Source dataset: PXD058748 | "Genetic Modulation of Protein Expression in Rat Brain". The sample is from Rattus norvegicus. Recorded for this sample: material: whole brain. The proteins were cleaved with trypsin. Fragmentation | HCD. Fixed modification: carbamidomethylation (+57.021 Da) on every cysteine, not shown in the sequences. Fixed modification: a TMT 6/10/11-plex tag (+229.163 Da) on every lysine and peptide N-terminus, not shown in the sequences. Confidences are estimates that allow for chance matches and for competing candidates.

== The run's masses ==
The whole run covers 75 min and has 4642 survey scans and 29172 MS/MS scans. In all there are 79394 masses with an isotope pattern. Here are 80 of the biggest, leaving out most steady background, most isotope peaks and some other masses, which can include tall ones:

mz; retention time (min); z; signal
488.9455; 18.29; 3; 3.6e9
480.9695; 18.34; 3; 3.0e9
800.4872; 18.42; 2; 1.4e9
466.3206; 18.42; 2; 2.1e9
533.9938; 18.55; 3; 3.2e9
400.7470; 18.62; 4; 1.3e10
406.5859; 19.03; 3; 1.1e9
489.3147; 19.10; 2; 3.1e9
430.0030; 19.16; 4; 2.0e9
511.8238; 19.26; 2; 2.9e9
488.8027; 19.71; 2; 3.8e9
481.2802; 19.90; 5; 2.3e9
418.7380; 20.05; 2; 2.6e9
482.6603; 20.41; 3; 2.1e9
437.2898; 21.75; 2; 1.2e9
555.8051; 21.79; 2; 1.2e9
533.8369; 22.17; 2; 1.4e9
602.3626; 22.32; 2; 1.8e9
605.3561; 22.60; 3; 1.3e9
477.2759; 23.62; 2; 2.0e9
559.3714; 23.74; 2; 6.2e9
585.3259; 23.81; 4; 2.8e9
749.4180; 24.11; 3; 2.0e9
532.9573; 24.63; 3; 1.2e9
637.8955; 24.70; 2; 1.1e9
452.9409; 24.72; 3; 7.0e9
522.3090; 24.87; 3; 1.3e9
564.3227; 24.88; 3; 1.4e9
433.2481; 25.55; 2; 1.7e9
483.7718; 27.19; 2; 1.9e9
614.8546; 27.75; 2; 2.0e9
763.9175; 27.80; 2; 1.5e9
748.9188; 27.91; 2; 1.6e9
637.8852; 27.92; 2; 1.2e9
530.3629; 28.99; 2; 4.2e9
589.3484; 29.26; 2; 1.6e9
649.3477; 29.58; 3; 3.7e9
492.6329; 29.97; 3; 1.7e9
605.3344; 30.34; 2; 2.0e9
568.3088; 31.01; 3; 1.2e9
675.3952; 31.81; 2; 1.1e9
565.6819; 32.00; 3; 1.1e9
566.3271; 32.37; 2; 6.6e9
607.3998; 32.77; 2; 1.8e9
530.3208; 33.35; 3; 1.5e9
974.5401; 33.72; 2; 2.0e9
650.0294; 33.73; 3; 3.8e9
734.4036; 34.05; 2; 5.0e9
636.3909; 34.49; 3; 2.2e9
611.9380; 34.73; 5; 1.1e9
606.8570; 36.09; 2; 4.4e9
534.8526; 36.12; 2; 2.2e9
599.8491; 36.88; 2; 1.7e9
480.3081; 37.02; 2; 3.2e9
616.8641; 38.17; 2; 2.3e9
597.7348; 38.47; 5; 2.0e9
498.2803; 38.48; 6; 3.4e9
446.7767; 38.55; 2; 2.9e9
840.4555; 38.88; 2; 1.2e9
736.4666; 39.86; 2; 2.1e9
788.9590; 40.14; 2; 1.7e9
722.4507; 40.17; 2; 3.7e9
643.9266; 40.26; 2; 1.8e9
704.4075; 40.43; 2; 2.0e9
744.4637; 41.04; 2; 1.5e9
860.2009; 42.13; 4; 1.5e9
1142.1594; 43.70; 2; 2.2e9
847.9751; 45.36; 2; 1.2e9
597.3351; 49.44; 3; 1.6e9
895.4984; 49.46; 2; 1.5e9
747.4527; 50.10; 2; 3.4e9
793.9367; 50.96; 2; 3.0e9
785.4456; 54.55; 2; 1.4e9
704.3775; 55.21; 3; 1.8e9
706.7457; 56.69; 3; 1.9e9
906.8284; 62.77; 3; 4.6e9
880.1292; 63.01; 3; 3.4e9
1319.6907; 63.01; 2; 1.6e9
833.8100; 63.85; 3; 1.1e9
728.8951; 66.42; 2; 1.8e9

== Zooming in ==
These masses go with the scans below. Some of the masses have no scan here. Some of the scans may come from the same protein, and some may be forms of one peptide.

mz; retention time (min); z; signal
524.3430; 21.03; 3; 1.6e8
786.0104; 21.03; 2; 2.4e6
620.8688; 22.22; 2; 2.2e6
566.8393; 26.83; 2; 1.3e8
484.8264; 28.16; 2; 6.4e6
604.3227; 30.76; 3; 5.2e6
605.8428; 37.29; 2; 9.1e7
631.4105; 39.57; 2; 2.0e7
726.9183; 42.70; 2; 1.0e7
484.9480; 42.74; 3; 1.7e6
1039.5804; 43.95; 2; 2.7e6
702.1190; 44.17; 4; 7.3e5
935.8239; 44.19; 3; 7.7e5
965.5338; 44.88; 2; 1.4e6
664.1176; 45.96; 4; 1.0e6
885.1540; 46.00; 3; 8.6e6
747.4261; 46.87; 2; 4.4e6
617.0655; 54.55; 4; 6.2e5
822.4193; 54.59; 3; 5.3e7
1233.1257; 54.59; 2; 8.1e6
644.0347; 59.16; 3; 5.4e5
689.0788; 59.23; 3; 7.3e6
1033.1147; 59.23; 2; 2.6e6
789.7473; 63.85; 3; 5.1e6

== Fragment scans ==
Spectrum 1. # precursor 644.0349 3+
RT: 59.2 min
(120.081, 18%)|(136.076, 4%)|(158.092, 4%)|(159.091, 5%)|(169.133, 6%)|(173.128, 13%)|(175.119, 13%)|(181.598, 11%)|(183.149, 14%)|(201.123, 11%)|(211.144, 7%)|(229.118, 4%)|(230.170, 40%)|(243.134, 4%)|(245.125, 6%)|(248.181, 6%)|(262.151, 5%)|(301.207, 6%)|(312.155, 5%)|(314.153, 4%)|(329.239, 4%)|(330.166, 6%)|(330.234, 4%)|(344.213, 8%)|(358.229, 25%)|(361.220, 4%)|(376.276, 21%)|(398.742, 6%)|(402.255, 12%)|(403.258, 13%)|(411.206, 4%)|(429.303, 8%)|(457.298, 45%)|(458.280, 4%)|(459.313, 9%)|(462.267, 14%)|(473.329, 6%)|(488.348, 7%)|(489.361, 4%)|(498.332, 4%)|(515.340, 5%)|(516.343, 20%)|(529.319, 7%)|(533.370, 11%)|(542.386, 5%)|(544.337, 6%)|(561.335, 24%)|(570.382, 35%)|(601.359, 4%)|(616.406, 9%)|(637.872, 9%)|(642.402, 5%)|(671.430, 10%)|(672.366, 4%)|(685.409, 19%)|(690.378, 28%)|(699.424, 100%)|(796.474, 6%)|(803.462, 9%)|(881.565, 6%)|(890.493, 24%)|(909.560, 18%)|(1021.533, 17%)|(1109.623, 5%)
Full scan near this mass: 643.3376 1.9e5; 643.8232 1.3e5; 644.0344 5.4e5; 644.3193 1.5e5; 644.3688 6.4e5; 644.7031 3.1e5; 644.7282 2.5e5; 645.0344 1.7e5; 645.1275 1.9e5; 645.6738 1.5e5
Best match: QVLEPLMSLEVTVSR
Posterior probability: 99%
Peak annotations: y1-NH3 158.092, int SL-CO 173.128, y1 175.119, int PL-CO 183.149, int SL 201.123, int PL 211.144, int EV 229.118, cleaved tag 230.170, int LE 243.134, y2-NH3 245.125, y2 262.151, int SLE-H2O 312.155, int SLE 330.166, a1 330.234, b1 358.229, y3 361.220, a2 429.303, b2 457.298, y4 462.267, a3 542.386, y5 561.335, b3 570.382, a4 671.430, y6-H2O 672.366, y6 690.378, b4 699.424, b5 796.474, y7 803.462, a6 881.565, y8 890.493, b6 909.560, y9 1021.533, b8-H2O 1109.623

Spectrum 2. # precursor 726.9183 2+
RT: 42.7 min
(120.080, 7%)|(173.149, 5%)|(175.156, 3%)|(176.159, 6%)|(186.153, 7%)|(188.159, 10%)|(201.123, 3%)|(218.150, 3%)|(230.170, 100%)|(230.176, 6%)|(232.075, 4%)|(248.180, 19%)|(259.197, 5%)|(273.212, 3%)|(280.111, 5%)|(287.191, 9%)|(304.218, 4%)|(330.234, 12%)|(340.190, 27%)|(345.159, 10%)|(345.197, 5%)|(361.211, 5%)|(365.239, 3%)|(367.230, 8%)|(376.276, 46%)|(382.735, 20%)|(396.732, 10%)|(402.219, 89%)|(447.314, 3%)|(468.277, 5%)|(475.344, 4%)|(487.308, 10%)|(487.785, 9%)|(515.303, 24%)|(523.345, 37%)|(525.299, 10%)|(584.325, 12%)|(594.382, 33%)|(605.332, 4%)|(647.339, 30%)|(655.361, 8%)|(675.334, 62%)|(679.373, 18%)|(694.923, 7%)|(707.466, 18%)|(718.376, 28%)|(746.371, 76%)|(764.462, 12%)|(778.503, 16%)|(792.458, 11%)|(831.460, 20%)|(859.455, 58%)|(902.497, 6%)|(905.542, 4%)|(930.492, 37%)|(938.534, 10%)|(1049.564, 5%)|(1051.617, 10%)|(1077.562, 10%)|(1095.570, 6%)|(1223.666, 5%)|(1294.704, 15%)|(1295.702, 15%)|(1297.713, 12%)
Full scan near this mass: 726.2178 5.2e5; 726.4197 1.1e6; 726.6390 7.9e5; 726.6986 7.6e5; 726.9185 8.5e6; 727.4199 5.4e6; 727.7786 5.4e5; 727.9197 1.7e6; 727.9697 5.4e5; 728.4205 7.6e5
Best match: GDLCALAFK
Posterior probability: 99%
Peak annotations: immonium F 120.080, cleaved tag 230.170, int CA 232.075, a1 259.197, b1 287.191, int LCA 345.159, y1 376.276, b2 402.219, a3 487.308, b3 515.303, y2 523.345, y3 594.382, a4 647.339, b4 675.334, y4 707.466, a5 718.376, b5 746.371, y5 778.503, a6 831.460, b6 859.455, a7 902.497, b7 930.492, y6 938.534, a8 1049.564, y7 1051.617, b8 1077.562

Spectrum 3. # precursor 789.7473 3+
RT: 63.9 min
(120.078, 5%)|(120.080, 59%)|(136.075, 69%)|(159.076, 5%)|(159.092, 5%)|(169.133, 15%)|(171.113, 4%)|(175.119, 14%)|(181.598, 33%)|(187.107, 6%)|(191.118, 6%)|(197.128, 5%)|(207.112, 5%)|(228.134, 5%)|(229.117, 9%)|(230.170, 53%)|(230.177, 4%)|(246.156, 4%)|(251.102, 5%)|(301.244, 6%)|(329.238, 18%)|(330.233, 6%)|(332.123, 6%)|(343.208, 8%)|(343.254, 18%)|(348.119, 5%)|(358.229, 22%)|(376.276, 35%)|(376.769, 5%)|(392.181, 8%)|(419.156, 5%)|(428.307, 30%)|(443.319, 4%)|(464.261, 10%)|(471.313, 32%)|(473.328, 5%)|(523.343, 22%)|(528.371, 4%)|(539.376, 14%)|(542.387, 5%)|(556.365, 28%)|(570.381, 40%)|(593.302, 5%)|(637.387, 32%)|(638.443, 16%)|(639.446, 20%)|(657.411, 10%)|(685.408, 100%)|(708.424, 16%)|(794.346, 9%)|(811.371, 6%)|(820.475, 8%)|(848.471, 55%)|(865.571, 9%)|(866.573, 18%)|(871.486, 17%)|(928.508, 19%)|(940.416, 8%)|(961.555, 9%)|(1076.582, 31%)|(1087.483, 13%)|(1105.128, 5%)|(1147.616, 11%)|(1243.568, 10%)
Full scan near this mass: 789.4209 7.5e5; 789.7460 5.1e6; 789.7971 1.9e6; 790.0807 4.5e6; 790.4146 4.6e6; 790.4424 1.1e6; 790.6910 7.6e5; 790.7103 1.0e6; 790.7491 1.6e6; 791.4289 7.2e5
Best match: VVQEYIDAFSDYANFK
Posterior probability: 99%
Peak annotations: immonium F 120.080, immonium Y 136.075, int VQ 228.134, int ID 229.117, cleaved tag 230.170, a1 301.244, b1 329.238, y1 376.276, int YID 392.181, b2 428.307, y2 523.343, a3 528.371, b3 556.365, y3 637.387, a4 657.411, b4 685.408, y4 708.424, a5 820.475, b5 848.471, y5 871.486, b6 961.555, b7 1076.582, b8 1147.616

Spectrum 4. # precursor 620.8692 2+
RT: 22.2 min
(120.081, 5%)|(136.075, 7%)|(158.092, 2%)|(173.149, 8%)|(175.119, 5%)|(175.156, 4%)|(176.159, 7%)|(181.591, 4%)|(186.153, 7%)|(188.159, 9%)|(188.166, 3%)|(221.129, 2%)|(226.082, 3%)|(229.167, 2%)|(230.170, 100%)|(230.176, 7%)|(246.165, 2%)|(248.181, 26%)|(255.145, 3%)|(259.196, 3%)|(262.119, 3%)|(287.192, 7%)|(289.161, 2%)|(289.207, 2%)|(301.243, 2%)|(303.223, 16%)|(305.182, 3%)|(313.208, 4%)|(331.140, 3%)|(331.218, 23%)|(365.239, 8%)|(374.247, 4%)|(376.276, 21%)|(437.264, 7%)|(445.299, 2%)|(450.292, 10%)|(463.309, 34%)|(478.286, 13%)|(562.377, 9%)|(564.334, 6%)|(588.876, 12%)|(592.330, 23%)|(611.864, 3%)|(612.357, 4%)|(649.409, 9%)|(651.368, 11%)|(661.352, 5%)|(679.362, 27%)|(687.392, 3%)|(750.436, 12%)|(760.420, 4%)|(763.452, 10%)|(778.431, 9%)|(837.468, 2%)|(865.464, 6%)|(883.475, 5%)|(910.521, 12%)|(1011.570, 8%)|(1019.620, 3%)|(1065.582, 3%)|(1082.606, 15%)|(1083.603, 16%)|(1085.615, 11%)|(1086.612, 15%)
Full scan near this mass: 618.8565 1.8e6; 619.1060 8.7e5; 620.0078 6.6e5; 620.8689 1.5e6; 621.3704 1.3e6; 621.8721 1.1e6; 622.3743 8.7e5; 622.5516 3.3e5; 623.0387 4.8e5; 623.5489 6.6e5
Best match: TFNSVSK
Posterior probability: 99%
Peak annotations: immonium F 120.081, cleaved tag 230.170, int FN 262.119, a1 303.223, b1 331.218, y1 376.276, y2-H2O 445.299, a2 450.292, y2 463.309, b2 478.286, y3 562.377, a3 564.334, b3 592.330, precursor-H2O 2+ 611.864, precursor-NH3 2+ 612.357, y4 649.409, a4 651.368, b4-H2O 661.352, b4 679.362, a5 750.436, b5-H2O 760.420, y5 763.452, b5 778.431, a6 837.468, b6 865.464, y6 910.521

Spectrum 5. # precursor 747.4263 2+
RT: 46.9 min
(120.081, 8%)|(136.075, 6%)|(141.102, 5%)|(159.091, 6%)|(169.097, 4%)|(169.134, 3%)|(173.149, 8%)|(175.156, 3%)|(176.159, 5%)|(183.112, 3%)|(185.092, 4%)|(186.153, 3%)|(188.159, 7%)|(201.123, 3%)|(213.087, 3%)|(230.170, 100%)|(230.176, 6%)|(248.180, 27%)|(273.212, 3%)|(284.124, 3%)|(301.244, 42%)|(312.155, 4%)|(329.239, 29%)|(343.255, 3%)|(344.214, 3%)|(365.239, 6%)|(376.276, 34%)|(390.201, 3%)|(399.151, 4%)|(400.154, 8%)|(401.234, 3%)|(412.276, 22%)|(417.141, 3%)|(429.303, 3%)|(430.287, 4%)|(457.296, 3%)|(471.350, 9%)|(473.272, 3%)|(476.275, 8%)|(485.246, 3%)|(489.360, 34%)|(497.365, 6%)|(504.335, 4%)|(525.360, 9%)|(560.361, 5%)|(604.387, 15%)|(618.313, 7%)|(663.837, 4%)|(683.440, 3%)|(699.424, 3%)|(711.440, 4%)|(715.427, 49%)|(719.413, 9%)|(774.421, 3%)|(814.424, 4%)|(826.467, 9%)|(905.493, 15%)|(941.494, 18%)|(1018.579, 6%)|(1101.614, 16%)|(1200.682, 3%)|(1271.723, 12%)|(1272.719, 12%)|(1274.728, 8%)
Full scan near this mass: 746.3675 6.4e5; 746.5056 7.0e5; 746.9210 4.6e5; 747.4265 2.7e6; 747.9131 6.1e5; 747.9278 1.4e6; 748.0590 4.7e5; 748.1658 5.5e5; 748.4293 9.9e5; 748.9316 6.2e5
Best match: VM[Oxidation]IWDDLK
Posterior probability: 99%
Peak annotations: immonium W 159.091, cleaved tag 230.170, a1 301.244, b1 329.239, y1 376.276, b2-CH4SO 412.276, int WDD 417.141, y2-H2O 471.350, b2 476.275, y2 489.360, b3-CH4SO 525.360, y3 604.387, b4-CH4SO 711.440, precursor-CH4SO 2+ 715.427, y4 719.413, b5-CH4SO 826.467, y5 905.493, b6-CH4SO 941.494, y6 1018.579, y7-CH4SO 1101.614

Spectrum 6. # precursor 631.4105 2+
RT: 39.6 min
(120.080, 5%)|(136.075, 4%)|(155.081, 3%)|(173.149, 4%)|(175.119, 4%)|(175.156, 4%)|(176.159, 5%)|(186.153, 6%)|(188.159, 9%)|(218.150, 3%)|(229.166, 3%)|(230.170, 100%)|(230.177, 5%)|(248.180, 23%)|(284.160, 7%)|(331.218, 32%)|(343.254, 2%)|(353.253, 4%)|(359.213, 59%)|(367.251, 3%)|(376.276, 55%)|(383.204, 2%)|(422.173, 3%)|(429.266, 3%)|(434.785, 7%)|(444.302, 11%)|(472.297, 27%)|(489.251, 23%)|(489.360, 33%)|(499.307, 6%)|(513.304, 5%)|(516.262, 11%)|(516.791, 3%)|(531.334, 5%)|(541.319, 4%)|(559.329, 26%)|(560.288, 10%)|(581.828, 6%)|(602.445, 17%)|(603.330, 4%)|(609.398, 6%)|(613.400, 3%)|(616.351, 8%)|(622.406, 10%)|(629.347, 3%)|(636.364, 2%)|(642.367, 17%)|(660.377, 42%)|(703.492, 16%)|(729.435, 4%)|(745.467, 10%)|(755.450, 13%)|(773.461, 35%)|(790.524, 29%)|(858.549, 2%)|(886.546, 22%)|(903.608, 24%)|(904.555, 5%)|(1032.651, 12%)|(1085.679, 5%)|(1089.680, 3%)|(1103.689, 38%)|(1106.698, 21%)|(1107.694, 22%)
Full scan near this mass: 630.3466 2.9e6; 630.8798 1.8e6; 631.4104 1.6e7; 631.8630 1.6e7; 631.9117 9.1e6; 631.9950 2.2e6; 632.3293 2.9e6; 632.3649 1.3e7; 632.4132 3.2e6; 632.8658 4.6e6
Best match: ELSTLLK
Posterior probability: 85%
Runners-up: EISTLLK (10%)
These differ only by I and L, which have the same mass.
Peak annotations (best match): cleaved tag 230.170, a1 331.218, b1 359.213, y1 376.276, a2 444.302, b2 472.297, y2 489.360, a3 531.334, b3-H2O 541.319, b3 559.329, y3 602.445, precursor-H2O 2+ 622.406, b4-H2O 642.367, b4 660.377, y4 703.492, a5 745.467, b5-H2O 755.450, b5 773.461, y5 790.524, a6 858.549, b6 886.546, y6 903.608

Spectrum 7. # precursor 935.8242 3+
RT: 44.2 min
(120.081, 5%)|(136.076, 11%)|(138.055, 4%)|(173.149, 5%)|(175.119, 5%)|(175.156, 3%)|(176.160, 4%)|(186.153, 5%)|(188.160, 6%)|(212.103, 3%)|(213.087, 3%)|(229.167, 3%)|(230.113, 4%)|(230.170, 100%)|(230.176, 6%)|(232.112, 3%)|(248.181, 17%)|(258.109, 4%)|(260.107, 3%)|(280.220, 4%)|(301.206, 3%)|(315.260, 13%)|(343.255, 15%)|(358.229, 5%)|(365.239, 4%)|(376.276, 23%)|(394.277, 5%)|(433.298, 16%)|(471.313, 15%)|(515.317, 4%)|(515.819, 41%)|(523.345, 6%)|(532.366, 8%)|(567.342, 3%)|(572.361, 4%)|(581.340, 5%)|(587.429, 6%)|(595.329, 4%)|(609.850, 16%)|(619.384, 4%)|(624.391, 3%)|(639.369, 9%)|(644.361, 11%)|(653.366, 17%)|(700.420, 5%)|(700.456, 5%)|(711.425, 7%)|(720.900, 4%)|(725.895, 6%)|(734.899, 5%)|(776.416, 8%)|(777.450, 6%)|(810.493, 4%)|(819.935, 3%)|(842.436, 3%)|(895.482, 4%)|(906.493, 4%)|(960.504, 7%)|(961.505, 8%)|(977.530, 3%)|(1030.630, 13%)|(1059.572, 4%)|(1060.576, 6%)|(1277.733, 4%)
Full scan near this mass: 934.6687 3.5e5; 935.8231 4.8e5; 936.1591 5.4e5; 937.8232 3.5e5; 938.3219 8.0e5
Best match: KVTAGDMGSYTCVAENMVGK
Posterior probability: 99%
Peak annotations: immonium Y 136.076, int TAG-H2O 212.103, int TAG 230.113, cleaved tag 230.170, y1 376.276, b3 2+ 394.277, y2 433.298, b6 2+ 515.819, y3 532.366, b7 2+ 581.340, b1 587.429, b8 2+ 609.850, b9-H2O 2+ 644.361, b9 2+ 653.366, b10-H2O 2+ 725.895, b10 2+ 734.899, b11-H2O 2+ 776.416, y5 777.450, y6 906.493, y7-NH3 960.504, y7-NH3 13C 961.505, y7 977.530, b6 1030.630, y8-NH3 1059.572
Further peaks fit a co-eluting peptide: IQTQMEVVSTFK [z=2] - b2 471.313, y2 523.345, b3 572.361, y3 624.391, b4 700.420, y4 711.425, y5 810.493

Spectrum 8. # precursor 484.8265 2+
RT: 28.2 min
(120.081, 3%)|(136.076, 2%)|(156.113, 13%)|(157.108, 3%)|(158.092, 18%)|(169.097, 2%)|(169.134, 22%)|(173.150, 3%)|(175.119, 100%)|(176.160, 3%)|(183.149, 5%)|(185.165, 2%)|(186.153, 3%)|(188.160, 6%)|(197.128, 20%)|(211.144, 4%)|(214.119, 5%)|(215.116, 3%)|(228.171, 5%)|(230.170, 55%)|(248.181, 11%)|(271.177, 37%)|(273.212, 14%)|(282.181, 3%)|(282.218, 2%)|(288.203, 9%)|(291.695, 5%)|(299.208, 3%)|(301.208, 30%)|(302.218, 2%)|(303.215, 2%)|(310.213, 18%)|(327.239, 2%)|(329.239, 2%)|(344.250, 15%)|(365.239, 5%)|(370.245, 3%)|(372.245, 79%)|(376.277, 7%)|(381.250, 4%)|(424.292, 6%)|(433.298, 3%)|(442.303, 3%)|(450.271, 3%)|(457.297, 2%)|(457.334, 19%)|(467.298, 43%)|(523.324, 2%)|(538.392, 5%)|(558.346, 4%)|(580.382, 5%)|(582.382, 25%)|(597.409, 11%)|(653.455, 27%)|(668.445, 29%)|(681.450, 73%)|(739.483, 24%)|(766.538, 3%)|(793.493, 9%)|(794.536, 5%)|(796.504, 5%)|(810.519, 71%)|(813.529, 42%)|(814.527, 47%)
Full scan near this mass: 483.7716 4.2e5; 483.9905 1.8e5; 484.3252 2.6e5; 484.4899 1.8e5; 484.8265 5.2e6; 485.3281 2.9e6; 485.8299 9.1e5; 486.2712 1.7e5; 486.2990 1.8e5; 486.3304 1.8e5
Best match: AALPVIR
Posterior probability: 30%
Peak annotations: y1-H2O 157.108, y1-NH3 158.092, int PV-CO 169.134, y1 175.119, int LP-CO 183.149, int PV 197.128, int LP 211.144, cleaved tag 230.170, y2-NH3 271.177, a1 273.212, int ALP 282.181, y2 288.203, y5 2+ 299.208, b1 301.208, int LPV 310.213, a2 344.250, y3-NH3 370.245, b2 372.245, int ALPV 381.250, a3 457.334, y4-NH3 467.298, y5-NH3 580.382, b4 582.382, y5 597.409, a5 653.455, y6 668.445, b5 681.450, a6 766.538, b6 794.536

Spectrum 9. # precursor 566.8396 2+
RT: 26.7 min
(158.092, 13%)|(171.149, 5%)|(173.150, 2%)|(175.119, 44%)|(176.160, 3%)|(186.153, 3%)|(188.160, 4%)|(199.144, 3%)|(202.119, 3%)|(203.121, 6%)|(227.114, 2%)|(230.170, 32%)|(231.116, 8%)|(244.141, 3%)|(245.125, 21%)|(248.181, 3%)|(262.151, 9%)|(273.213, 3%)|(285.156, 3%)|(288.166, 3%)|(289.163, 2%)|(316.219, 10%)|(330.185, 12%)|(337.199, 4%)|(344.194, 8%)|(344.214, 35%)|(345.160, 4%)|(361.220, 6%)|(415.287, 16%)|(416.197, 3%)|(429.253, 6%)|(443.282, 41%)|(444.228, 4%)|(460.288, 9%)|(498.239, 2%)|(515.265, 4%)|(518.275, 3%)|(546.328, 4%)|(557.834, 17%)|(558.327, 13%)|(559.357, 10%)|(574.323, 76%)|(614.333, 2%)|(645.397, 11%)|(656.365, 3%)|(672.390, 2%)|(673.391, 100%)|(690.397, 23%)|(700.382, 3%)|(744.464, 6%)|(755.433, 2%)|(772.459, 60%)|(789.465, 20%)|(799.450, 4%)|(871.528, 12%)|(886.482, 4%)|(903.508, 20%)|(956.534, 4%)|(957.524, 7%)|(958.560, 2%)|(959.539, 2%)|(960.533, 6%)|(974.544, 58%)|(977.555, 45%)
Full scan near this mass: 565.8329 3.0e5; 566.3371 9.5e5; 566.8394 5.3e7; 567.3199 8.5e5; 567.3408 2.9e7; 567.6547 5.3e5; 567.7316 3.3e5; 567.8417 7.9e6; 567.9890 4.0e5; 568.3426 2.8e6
Best match: NVMVVVSR
Posterior probability: 99%
Peak annotations: y1-NH3 158.092, int VV-CO 171.149, y1 175.119, int VV 199.144, int VM-CO 203.121, cleaved tag 230.170, int VM 231.116, y2-H2O 244.141, y2-NH3 245.125, y2 262.151, a1 316.219, int VMV 330.185, y3-NH3 344.194, b1 344.214, y3 361.220, a2 415.287, int VMVV 429.253, b2 443.282, y4 460.288, a3 546.328, precursor-H2O 2+ 557.834, precursor-NH3 2+ 558.327, y5 559.357, b3 574.323, a4 645.397, b4-NH3 656.365, y6-H2O 672.390, b4 673.391, y6 690.397, a5 744.464, b5-NH3 755.433, b5 772.459, y7 789.465, b6 871.528, b7 958.560

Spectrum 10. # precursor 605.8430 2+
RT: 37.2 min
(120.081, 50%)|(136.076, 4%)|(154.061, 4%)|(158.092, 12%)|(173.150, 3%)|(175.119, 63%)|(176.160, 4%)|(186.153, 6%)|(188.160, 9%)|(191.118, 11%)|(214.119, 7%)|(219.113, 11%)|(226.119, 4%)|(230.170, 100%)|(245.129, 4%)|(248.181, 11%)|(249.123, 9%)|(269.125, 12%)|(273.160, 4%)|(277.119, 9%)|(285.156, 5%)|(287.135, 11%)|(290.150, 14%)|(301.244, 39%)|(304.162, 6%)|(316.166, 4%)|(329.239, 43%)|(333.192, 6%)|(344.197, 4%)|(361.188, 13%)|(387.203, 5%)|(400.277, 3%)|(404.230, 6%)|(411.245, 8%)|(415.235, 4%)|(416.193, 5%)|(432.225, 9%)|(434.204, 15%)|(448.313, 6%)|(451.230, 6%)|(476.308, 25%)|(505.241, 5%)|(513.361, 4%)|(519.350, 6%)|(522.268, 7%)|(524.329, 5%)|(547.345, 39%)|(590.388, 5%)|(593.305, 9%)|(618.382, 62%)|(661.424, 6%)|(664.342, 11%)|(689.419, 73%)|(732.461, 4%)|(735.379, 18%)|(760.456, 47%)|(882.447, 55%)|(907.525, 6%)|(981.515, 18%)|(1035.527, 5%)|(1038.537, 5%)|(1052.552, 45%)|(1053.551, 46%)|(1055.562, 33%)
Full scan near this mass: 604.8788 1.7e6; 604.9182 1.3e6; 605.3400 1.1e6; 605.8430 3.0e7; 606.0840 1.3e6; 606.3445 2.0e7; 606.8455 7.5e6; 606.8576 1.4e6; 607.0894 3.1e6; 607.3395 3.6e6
Best match: VFAAAAFER
Posterior probability: 99%
Peak annotations: immonium F 120.081, y1-NH3 158.092, y1 175.119, int FA-CO 191.118, int AAA 214.119, int FA 219.113, cleaved tag 230.170, int FE-CO 249.123, int FE 277.119, int AAAA 285.156, y2-NH3 287.135, int FAA 290.150, a1 301.244, y2 304.162, b1 329.239, int FAAA 361.188, y3-NH3 434.204, a2 448.313, y3 451.230, b2 476.308, y4-NH3 505.241, a3 519.350, y4 522.268, b3 547.345, a4 590.388, y5 593.305, b4 618.382, a5 661.424, y6 664.342, b5 689.419, a6 732.461, y7 735.379, b6 760.456, y8 882.447, b7 907.525

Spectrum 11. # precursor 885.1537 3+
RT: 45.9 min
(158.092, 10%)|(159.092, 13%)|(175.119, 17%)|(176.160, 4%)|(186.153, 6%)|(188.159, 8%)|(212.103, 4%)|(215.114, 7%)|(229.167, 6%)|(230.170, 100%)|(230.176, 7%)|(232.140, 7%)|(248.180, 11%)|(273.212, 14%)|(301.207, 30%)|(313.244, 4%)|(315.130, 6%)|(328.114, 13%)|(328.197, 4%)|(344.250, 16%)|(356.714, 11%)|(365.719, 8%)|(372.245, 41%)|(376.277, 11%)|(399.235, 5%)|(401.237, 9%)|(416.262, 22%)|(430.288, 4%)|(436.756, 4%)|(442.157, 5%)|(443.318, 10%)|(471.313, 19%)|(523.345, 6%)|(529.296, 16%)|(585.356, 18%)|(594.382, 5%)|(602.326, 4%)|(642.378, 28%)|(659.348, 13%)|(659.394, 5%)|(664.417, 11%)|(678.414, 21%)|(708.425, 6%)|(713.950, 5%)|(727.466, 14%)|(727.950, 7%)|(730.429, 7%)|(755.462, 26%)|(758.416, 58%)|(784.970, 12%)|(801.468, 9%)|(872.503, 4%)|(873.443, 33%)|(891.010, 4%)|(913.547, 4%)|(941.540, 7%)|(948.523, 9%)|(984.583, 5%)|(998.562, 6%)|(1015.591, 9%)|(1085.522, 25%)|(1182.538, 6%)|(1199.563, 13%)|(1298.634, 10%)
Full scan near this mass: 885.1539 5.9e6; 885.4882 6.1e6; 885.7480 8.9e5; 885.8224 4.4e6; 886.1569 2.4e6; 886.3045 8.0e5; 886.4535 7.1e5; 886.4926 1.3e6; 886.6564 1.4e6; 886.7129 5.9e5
Best match: AAVNGLWGKVNPDDVGGEALGR
Posterior probability: 99%
Peak annotations: y1-NH3 158.092, immonium W 159.092, y1 175.119, int NP 212.103, y2-NH3 215.114, cleaved tag 230.170, y2 232.140, a1 273.212, b1 301.207, int GGEA 315.130, int PDD 328.114, y3-NH3 328.197, a2 344.250, b2 372.245, y4-NH3 399.235, y4 416.262, int NPDD 442.157, a3 443.318, b3 471.313, b4 585.356, y6 602.326, b5 642.378, y7 659.348, b9 2+ 678.414, a6 727.466, b10 2+ 727.950, b6 755.462, y8 758.416, b11 2+ 784.970, y9 873.443, b13 2+ 891.010, a7 913.547, b7 941.540, b14 2+ 948.523, b8 998.562, y11 1085.522, y12-NH3 1182.538, y12 1199.563, y13 1298.634

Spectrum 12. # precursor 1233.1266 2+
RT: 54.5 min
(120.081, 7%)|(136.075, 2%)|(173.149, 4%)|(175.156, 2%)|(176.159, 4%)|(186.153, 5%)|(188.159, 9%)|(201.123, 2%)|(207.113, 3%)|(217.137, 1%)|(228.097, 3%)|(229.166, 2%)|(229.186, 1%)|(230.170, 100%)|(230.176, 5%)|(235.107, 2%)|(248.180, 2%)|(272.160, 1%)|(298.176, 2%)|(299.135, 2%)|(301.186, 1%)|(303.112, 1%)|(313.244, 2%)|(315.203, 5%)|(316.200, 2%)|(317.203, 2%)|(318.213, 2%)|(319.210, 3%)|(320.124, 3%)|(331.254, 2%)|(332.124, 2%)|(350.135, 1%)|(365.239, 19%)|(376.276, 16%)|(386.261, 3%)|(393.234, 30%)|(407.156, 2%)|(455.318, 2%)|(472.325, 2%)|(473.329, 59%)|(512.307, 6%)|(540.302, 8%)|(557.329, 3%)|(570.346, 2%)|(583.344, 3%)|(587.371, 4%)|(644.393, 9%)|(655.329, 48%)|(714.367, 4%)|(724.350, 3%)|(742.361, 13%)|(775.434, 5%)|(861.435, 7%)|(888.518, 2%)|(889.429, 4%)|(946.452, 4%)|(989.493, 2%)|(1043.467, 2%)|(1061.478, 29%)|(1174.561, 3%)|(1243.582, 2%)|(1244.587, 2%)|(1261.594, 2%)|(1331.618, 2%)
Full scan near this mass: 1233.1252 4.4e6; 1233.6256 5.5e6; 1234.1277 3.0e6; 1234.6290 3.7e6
Best match: YFDSFGDLSSASAIMGNPK
Posterior probability: 99%
Peak annotations: immonium F 120.081, immonium Y 136.075, int LS 201.123, int SF-CO 207.113, cleaved tag 230.170, int SF 235.107, int SAI 272.160, int MGN 303.112, int FGD 320.124, int FDS-H2O 332.124, int FDS 350.135, a1 365.239, y1 376.276, b1 393.234, int DSFG 407.156, y2-H2O 455.318, y2 473.329, a2 512.307, b2 540.302, y3-NH3 570.346, y3 587.371, y4 644.393, b3 655.329, a4 714.367, b4-H2O 724.350, b4 742.361, y5 775.434, a5 861.435, y6 888.518, b5 889.429, b6 946.452, b7-H2O 1043.467, b7 1061.478, b8 1174.561, b9-H2O 1243.582, b9-H2O 13C 1244.587, b9 1261.594

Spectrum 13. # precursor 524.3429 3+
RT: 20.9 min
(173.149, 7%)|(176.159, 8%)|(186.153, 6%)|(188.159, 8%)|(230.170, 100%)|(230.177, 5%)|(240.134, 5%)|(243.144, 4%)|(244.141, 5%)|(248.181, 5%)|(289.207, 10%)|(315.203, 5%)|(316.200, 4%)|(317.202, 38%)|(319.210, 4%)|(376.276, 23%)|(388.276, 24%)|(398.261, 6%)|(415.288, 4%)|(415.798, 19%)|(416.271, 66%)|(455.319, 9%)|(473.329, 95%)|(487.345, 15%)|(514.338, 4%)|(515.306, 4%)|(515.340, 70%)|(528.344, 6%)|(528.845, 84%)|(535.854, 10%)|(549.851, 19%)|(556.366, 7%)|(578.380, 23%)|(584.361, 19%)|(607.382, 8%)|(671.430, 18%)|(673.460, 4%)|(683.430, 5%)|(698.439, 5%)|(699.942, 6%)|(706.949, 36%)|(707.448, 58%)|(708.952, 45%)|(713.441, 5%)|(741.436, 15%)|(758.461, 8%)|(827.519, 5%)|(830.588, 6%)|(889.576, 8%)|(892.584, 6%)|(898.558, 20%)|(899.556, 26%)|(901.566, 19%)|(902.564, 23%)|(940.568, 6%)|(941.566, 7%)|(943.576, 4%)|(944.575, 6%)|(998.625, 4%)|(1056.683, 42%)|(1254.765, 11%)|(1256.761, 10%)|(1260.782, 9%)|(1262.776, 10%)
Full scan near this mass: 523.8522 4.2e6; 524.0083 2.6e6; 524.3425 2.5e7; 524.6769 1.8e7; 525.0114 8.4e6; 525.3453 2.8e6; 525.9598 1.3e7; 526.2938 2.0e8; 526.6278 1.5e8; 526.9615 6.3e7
Best match: SVVPEKPK
Posterior probability: 99%
Peak annotations: cleaved tag 230.170, a1 289.207, b1 317.202, y1 376.276, a2 388.276, b2-H2O 398.261, y3 2+ 415.798, b2 416.271, y2-H2O 455.319, y2 473.329, a3 487.345, b3 515.340, y5 2+ 528.845, b6 2+ 549.851, y6 2+ 578.380, int PEK 584.361, int VPEK 683.430, a5 713.441, b5 741.436, y3 830.588, y5 1056.683

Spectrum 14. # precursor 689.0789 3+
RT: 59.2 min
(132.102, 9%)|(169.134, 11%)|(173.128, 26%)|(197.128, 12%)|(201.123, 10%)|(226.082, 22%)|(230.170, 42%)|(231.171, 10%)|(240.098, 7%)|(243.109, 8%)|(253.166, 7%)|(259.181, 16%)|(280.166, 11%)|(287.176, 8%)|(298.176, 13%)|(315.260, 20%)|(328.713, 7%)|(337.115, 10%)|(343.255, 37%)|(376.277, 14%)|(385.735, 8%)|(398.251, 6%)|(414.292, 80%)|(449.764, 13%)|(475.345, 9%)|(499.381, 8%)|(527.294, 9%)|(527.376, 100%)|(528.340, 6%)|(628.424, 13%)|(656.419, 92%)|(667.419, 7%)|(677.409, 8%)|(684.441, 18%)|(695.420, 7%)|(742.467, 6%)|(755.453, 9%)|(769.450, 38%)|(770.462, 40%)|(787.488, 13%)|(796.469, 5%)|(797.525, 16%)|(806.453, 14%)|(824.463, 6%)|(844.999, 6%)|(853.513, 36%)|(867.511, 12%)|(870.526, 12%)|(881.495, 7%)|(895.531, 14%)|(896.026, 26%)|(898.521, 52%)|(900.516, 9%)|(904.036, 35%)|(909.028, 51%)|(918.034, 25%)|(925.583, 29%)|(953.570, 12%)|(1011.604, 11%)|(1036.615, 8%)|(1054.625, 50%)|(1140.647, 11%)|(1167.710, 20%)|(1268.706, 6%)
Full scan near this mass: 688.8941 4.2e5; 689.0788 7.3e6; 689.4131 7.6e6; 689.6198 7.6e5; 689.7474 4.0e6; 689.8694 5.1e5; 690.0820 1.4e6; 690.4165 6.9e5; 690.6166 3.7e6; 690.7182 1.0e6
Best match: IALENQLEQLRPVTVL
Posterior probability: 99%
Peak annotations: y1 132.102, int PV-CO 169.134, int VT-CO 173.128, int PV 197.128, int VT 201.123, cleaved tag 230.170, y2 231.171, int NQ 243.109, int PVT-H2O 280.166, int PVT 298.176, a1 315.260, b1 343.255, int QLR 398.251, b2 414.292, a3 499.381, int EQLR 527.294, b3 527.376, y5 528.340, a4 628.424, b4 656.419, y6-NH3 667.419, y6 684.441, a5 742.467, b11 2+ 769.450, b5 770.462, y7 797.525, b13 2+ 867.511, a6 870.526, b6-NH3 881.495, b6 898.521, b14-H2O 2+ 909.028, b14 2+ 918.034, y8 925.583, b7 1011.604, y9-H2O 1036.615, y9 1054.625, b8 1140.647, y10 1167.710, b9 1268.706

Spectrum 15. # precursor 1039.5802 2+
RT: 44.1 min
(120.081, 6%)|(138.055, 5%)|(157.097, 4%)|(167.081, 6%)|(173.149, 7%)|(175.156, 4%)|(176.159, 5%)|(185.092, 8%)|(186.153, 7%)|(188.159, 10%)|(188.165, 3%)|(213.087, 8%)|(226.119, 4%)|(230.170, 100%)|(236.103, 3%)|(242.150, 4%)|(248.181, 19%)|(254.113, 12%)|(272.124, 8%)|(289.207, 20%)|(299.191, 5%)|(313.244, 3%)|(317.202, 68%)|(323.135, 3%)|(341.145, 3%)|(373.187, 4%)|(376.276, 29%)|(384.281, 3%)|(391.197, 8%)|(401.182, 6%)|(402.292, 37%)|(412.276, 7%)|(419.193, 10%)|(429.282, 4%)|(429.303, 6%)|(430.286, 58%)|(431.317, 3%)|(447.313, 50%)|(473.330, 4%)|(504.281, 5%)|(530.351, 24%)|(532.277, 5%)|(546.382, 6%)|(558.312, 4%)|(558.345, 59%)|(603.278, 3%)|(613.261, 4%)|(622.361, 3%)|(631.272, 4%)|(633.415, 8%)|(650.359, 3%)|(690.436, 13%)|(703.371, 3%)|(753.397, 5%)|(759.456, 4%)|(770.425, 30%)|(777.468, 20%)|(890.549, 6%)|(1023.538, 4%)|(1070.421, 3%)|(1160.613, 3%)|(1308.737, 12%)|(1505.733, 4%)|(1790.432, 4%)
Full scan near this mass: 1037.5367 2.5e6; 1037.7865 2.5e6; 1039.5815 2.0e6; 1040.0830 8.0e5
Best match: SLQPDPSSFISGSVAK
Posterior probability: 99%
Peak annotations: immonium F 120.081, int PS-CO 157.097, int PS-H2O 167.081, int PS 185.092, int PD 213.087, int QP 226.119, cleaved tag 230.170, int LQ 242.150, int PSS-H2O 254.113, int PSS 272.124, a1 289.207, b1 317.202, int QPD 341.145, y1 376.276, a2 402.292, b2-H2O 412.276, int PSSF 419.193, y2-H2O 429.303, b2 430.286, y2 447.313, a3 530.351, int PSSFI 532.277, y3 546.382, b3 558.345, int PDPSSF 631.272, y4 633.415, y5 690.436, b5-NH3 753.397, y6-H2O 759.456, b5 770.425, y6 777.468, y7 890.549, b8-H2O 1023.538, y11 1308.737

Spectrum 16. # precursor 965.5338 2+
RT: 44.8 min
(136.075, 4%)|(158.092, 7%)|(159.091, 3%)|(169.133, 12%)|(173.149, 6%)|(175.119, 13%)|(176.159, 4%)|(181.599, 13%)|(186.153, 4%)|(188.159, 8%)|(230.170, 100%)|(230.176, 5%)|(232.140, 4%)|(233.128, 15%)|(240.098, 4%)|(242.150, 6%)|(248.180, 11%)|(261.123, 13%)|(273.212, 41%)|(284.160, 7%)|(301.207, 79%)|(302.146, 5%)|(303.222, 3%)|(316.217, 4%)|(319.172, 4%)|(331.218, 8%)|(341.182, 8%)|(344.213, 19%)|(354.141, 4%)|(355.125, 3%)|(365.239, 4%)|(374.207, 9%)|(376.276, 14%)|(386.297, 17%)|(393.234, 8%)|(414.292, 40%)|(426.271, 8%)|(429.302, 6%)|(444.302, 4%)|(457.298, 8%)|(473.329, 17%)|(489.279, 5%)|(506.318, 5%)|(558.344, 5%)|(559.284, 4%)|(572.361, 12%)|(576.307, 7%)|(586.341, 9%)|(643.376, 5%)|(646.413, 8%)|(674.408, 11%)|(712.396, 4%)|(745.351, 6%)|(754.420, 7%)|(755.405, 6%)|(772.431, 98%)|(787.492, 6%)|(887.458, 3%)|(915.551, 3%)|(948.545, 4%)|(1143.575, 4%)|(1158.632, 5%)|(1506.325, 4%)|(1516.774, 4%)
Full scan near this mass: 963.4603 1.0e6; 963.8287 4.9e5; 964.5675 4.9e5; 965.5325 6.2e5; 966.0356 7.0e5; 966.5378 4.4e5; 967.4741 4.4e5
Best match: ALPYLQQDPVSGLSGR
Posterior probability: 99%
Peak annotations: immonium Y 136.075, y1-NH3 158.092, y1 175.119, cleaved tag 230.170, y2 232.140, int PY-CO 233.128, int LQ 242.150, int PY 261.123, a1 273.212, int PVS 284.160, b1 301.207, y3-NH3 302.146, y3 319.172, int PVSG 341.182, int LPY 374.207, a2 386.297, b2 414.292, y5 489.279, y6-NH3 559.284, y6 576.307, a4 646.413, b4 674.408, int PYLQQD 745.351, y8-H2O 754.420, y8-NH3 755.405, y8 772.431, b5 787.492, y9 887.458, b6 915.551, y11 1143.575, b8 1158.632, y14 1516.774

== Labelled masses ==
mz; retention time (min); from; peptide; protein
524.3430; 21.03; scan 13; SVVPEKPK; Gabra1
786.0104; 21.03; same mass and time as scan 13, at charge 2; SVVPEKPK; Gabra1
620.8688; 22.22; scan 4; TFNSVSK; Gabra1 (or a close relative)
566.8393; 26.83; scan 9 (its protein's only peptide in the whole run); NVMVVVSR; Impact (rests on one peptide)
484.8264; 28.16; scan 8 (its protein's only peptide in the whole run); AALPVIR (only a guess); Synrg, if the peptide is right (rests on one peptide)
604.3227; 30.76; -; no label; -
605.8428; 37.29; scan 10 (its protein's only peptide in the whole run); VFAAAAFER; Epm2aip1 (rests on one peptide)
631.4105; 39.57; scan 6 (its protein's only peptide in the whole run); ELSTLLK; Asap1 (rests on one peptide)
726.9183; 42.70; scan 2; GDLCALAFK; Gfm2
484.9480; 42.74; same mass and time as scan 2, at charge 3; GDLCALAFK; Gfm2
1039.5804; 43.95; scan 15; SLQPDPSSFISGSVAK; Reps2
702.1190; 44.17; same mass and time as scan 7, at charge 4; KVTAGDMGSYTCVAENMVGK; Robo1
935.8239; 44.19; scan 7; KVTAGDMGSYTCVAENMVGK; Robo1
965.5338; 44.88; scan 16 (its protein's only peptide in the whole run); ALPYLQQDPVSGLSGR; Cacna1e (rests on one peptide)
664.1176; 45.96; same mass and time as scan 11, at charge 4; AAVNGLWGKVNPDDVGGEALGR; Hbb (or a close relative)
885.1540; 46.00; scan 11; AAVNGLWGKVNPDDVGGEALGR; Hbb (or a close relative)
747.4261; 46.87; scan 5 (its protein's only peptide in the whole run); VM[Oxidation]IWDDLK; Wdr45b (rests on one peptide)
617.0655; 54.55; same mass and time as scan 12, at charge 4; YFDSFGDLSSASAIMGNPK; Hbb (or a close relative)
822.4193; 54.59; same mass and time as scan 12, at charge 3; YFDSFGDLSSASAIMGNPK; Hbb (or a close relative)
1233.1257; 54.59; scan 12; YFDSFGDLSSASAIMGNPK; Hbb (or a close relative)
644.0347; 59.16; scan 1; QVLEPLMSLEVTVSR; Gfm2
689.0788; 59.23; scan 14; IALENQLEQLRPVTVL; Reps2
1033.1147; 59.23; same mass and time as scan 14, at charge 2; IALENQLEQLRPVTVL; Reps2
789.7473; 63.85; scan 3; VVQEYIDAFSDYANFK; Ptpra

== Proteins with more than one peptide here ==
- Scans 1 and 2: 2 peptides of Ribosome-releasing factor 2, mitochondrial (Gfm2, Q5BJP6). These scans cover residues 365-373 and 681-695 of its 779 residues.
- Scans 4 and 13: 2 peptides of Gamma-aminobutyric acid receptor subunit alpha-1 (Gabra1, P62813). These scans cover residues 347-354 and 411-417 of its 455 residues. 1 of the peptides could also come from a close relative.
- Scans 11 and 12: 2 peptides of Hemoglobin subunit beta-1 (Hbb, P02091). These scans cover residues 10-31 and 42-60 of its 147 residues.
- Scans 14 and 15: 2 peptides of Similar to RalBP1 associated Eps domain containing protein 2 (RalBP1-interacting protein 2) (Predicted) (Reps2, A6K2P2). These scans cover residues 280-295 and 634-649 of its 649 residues.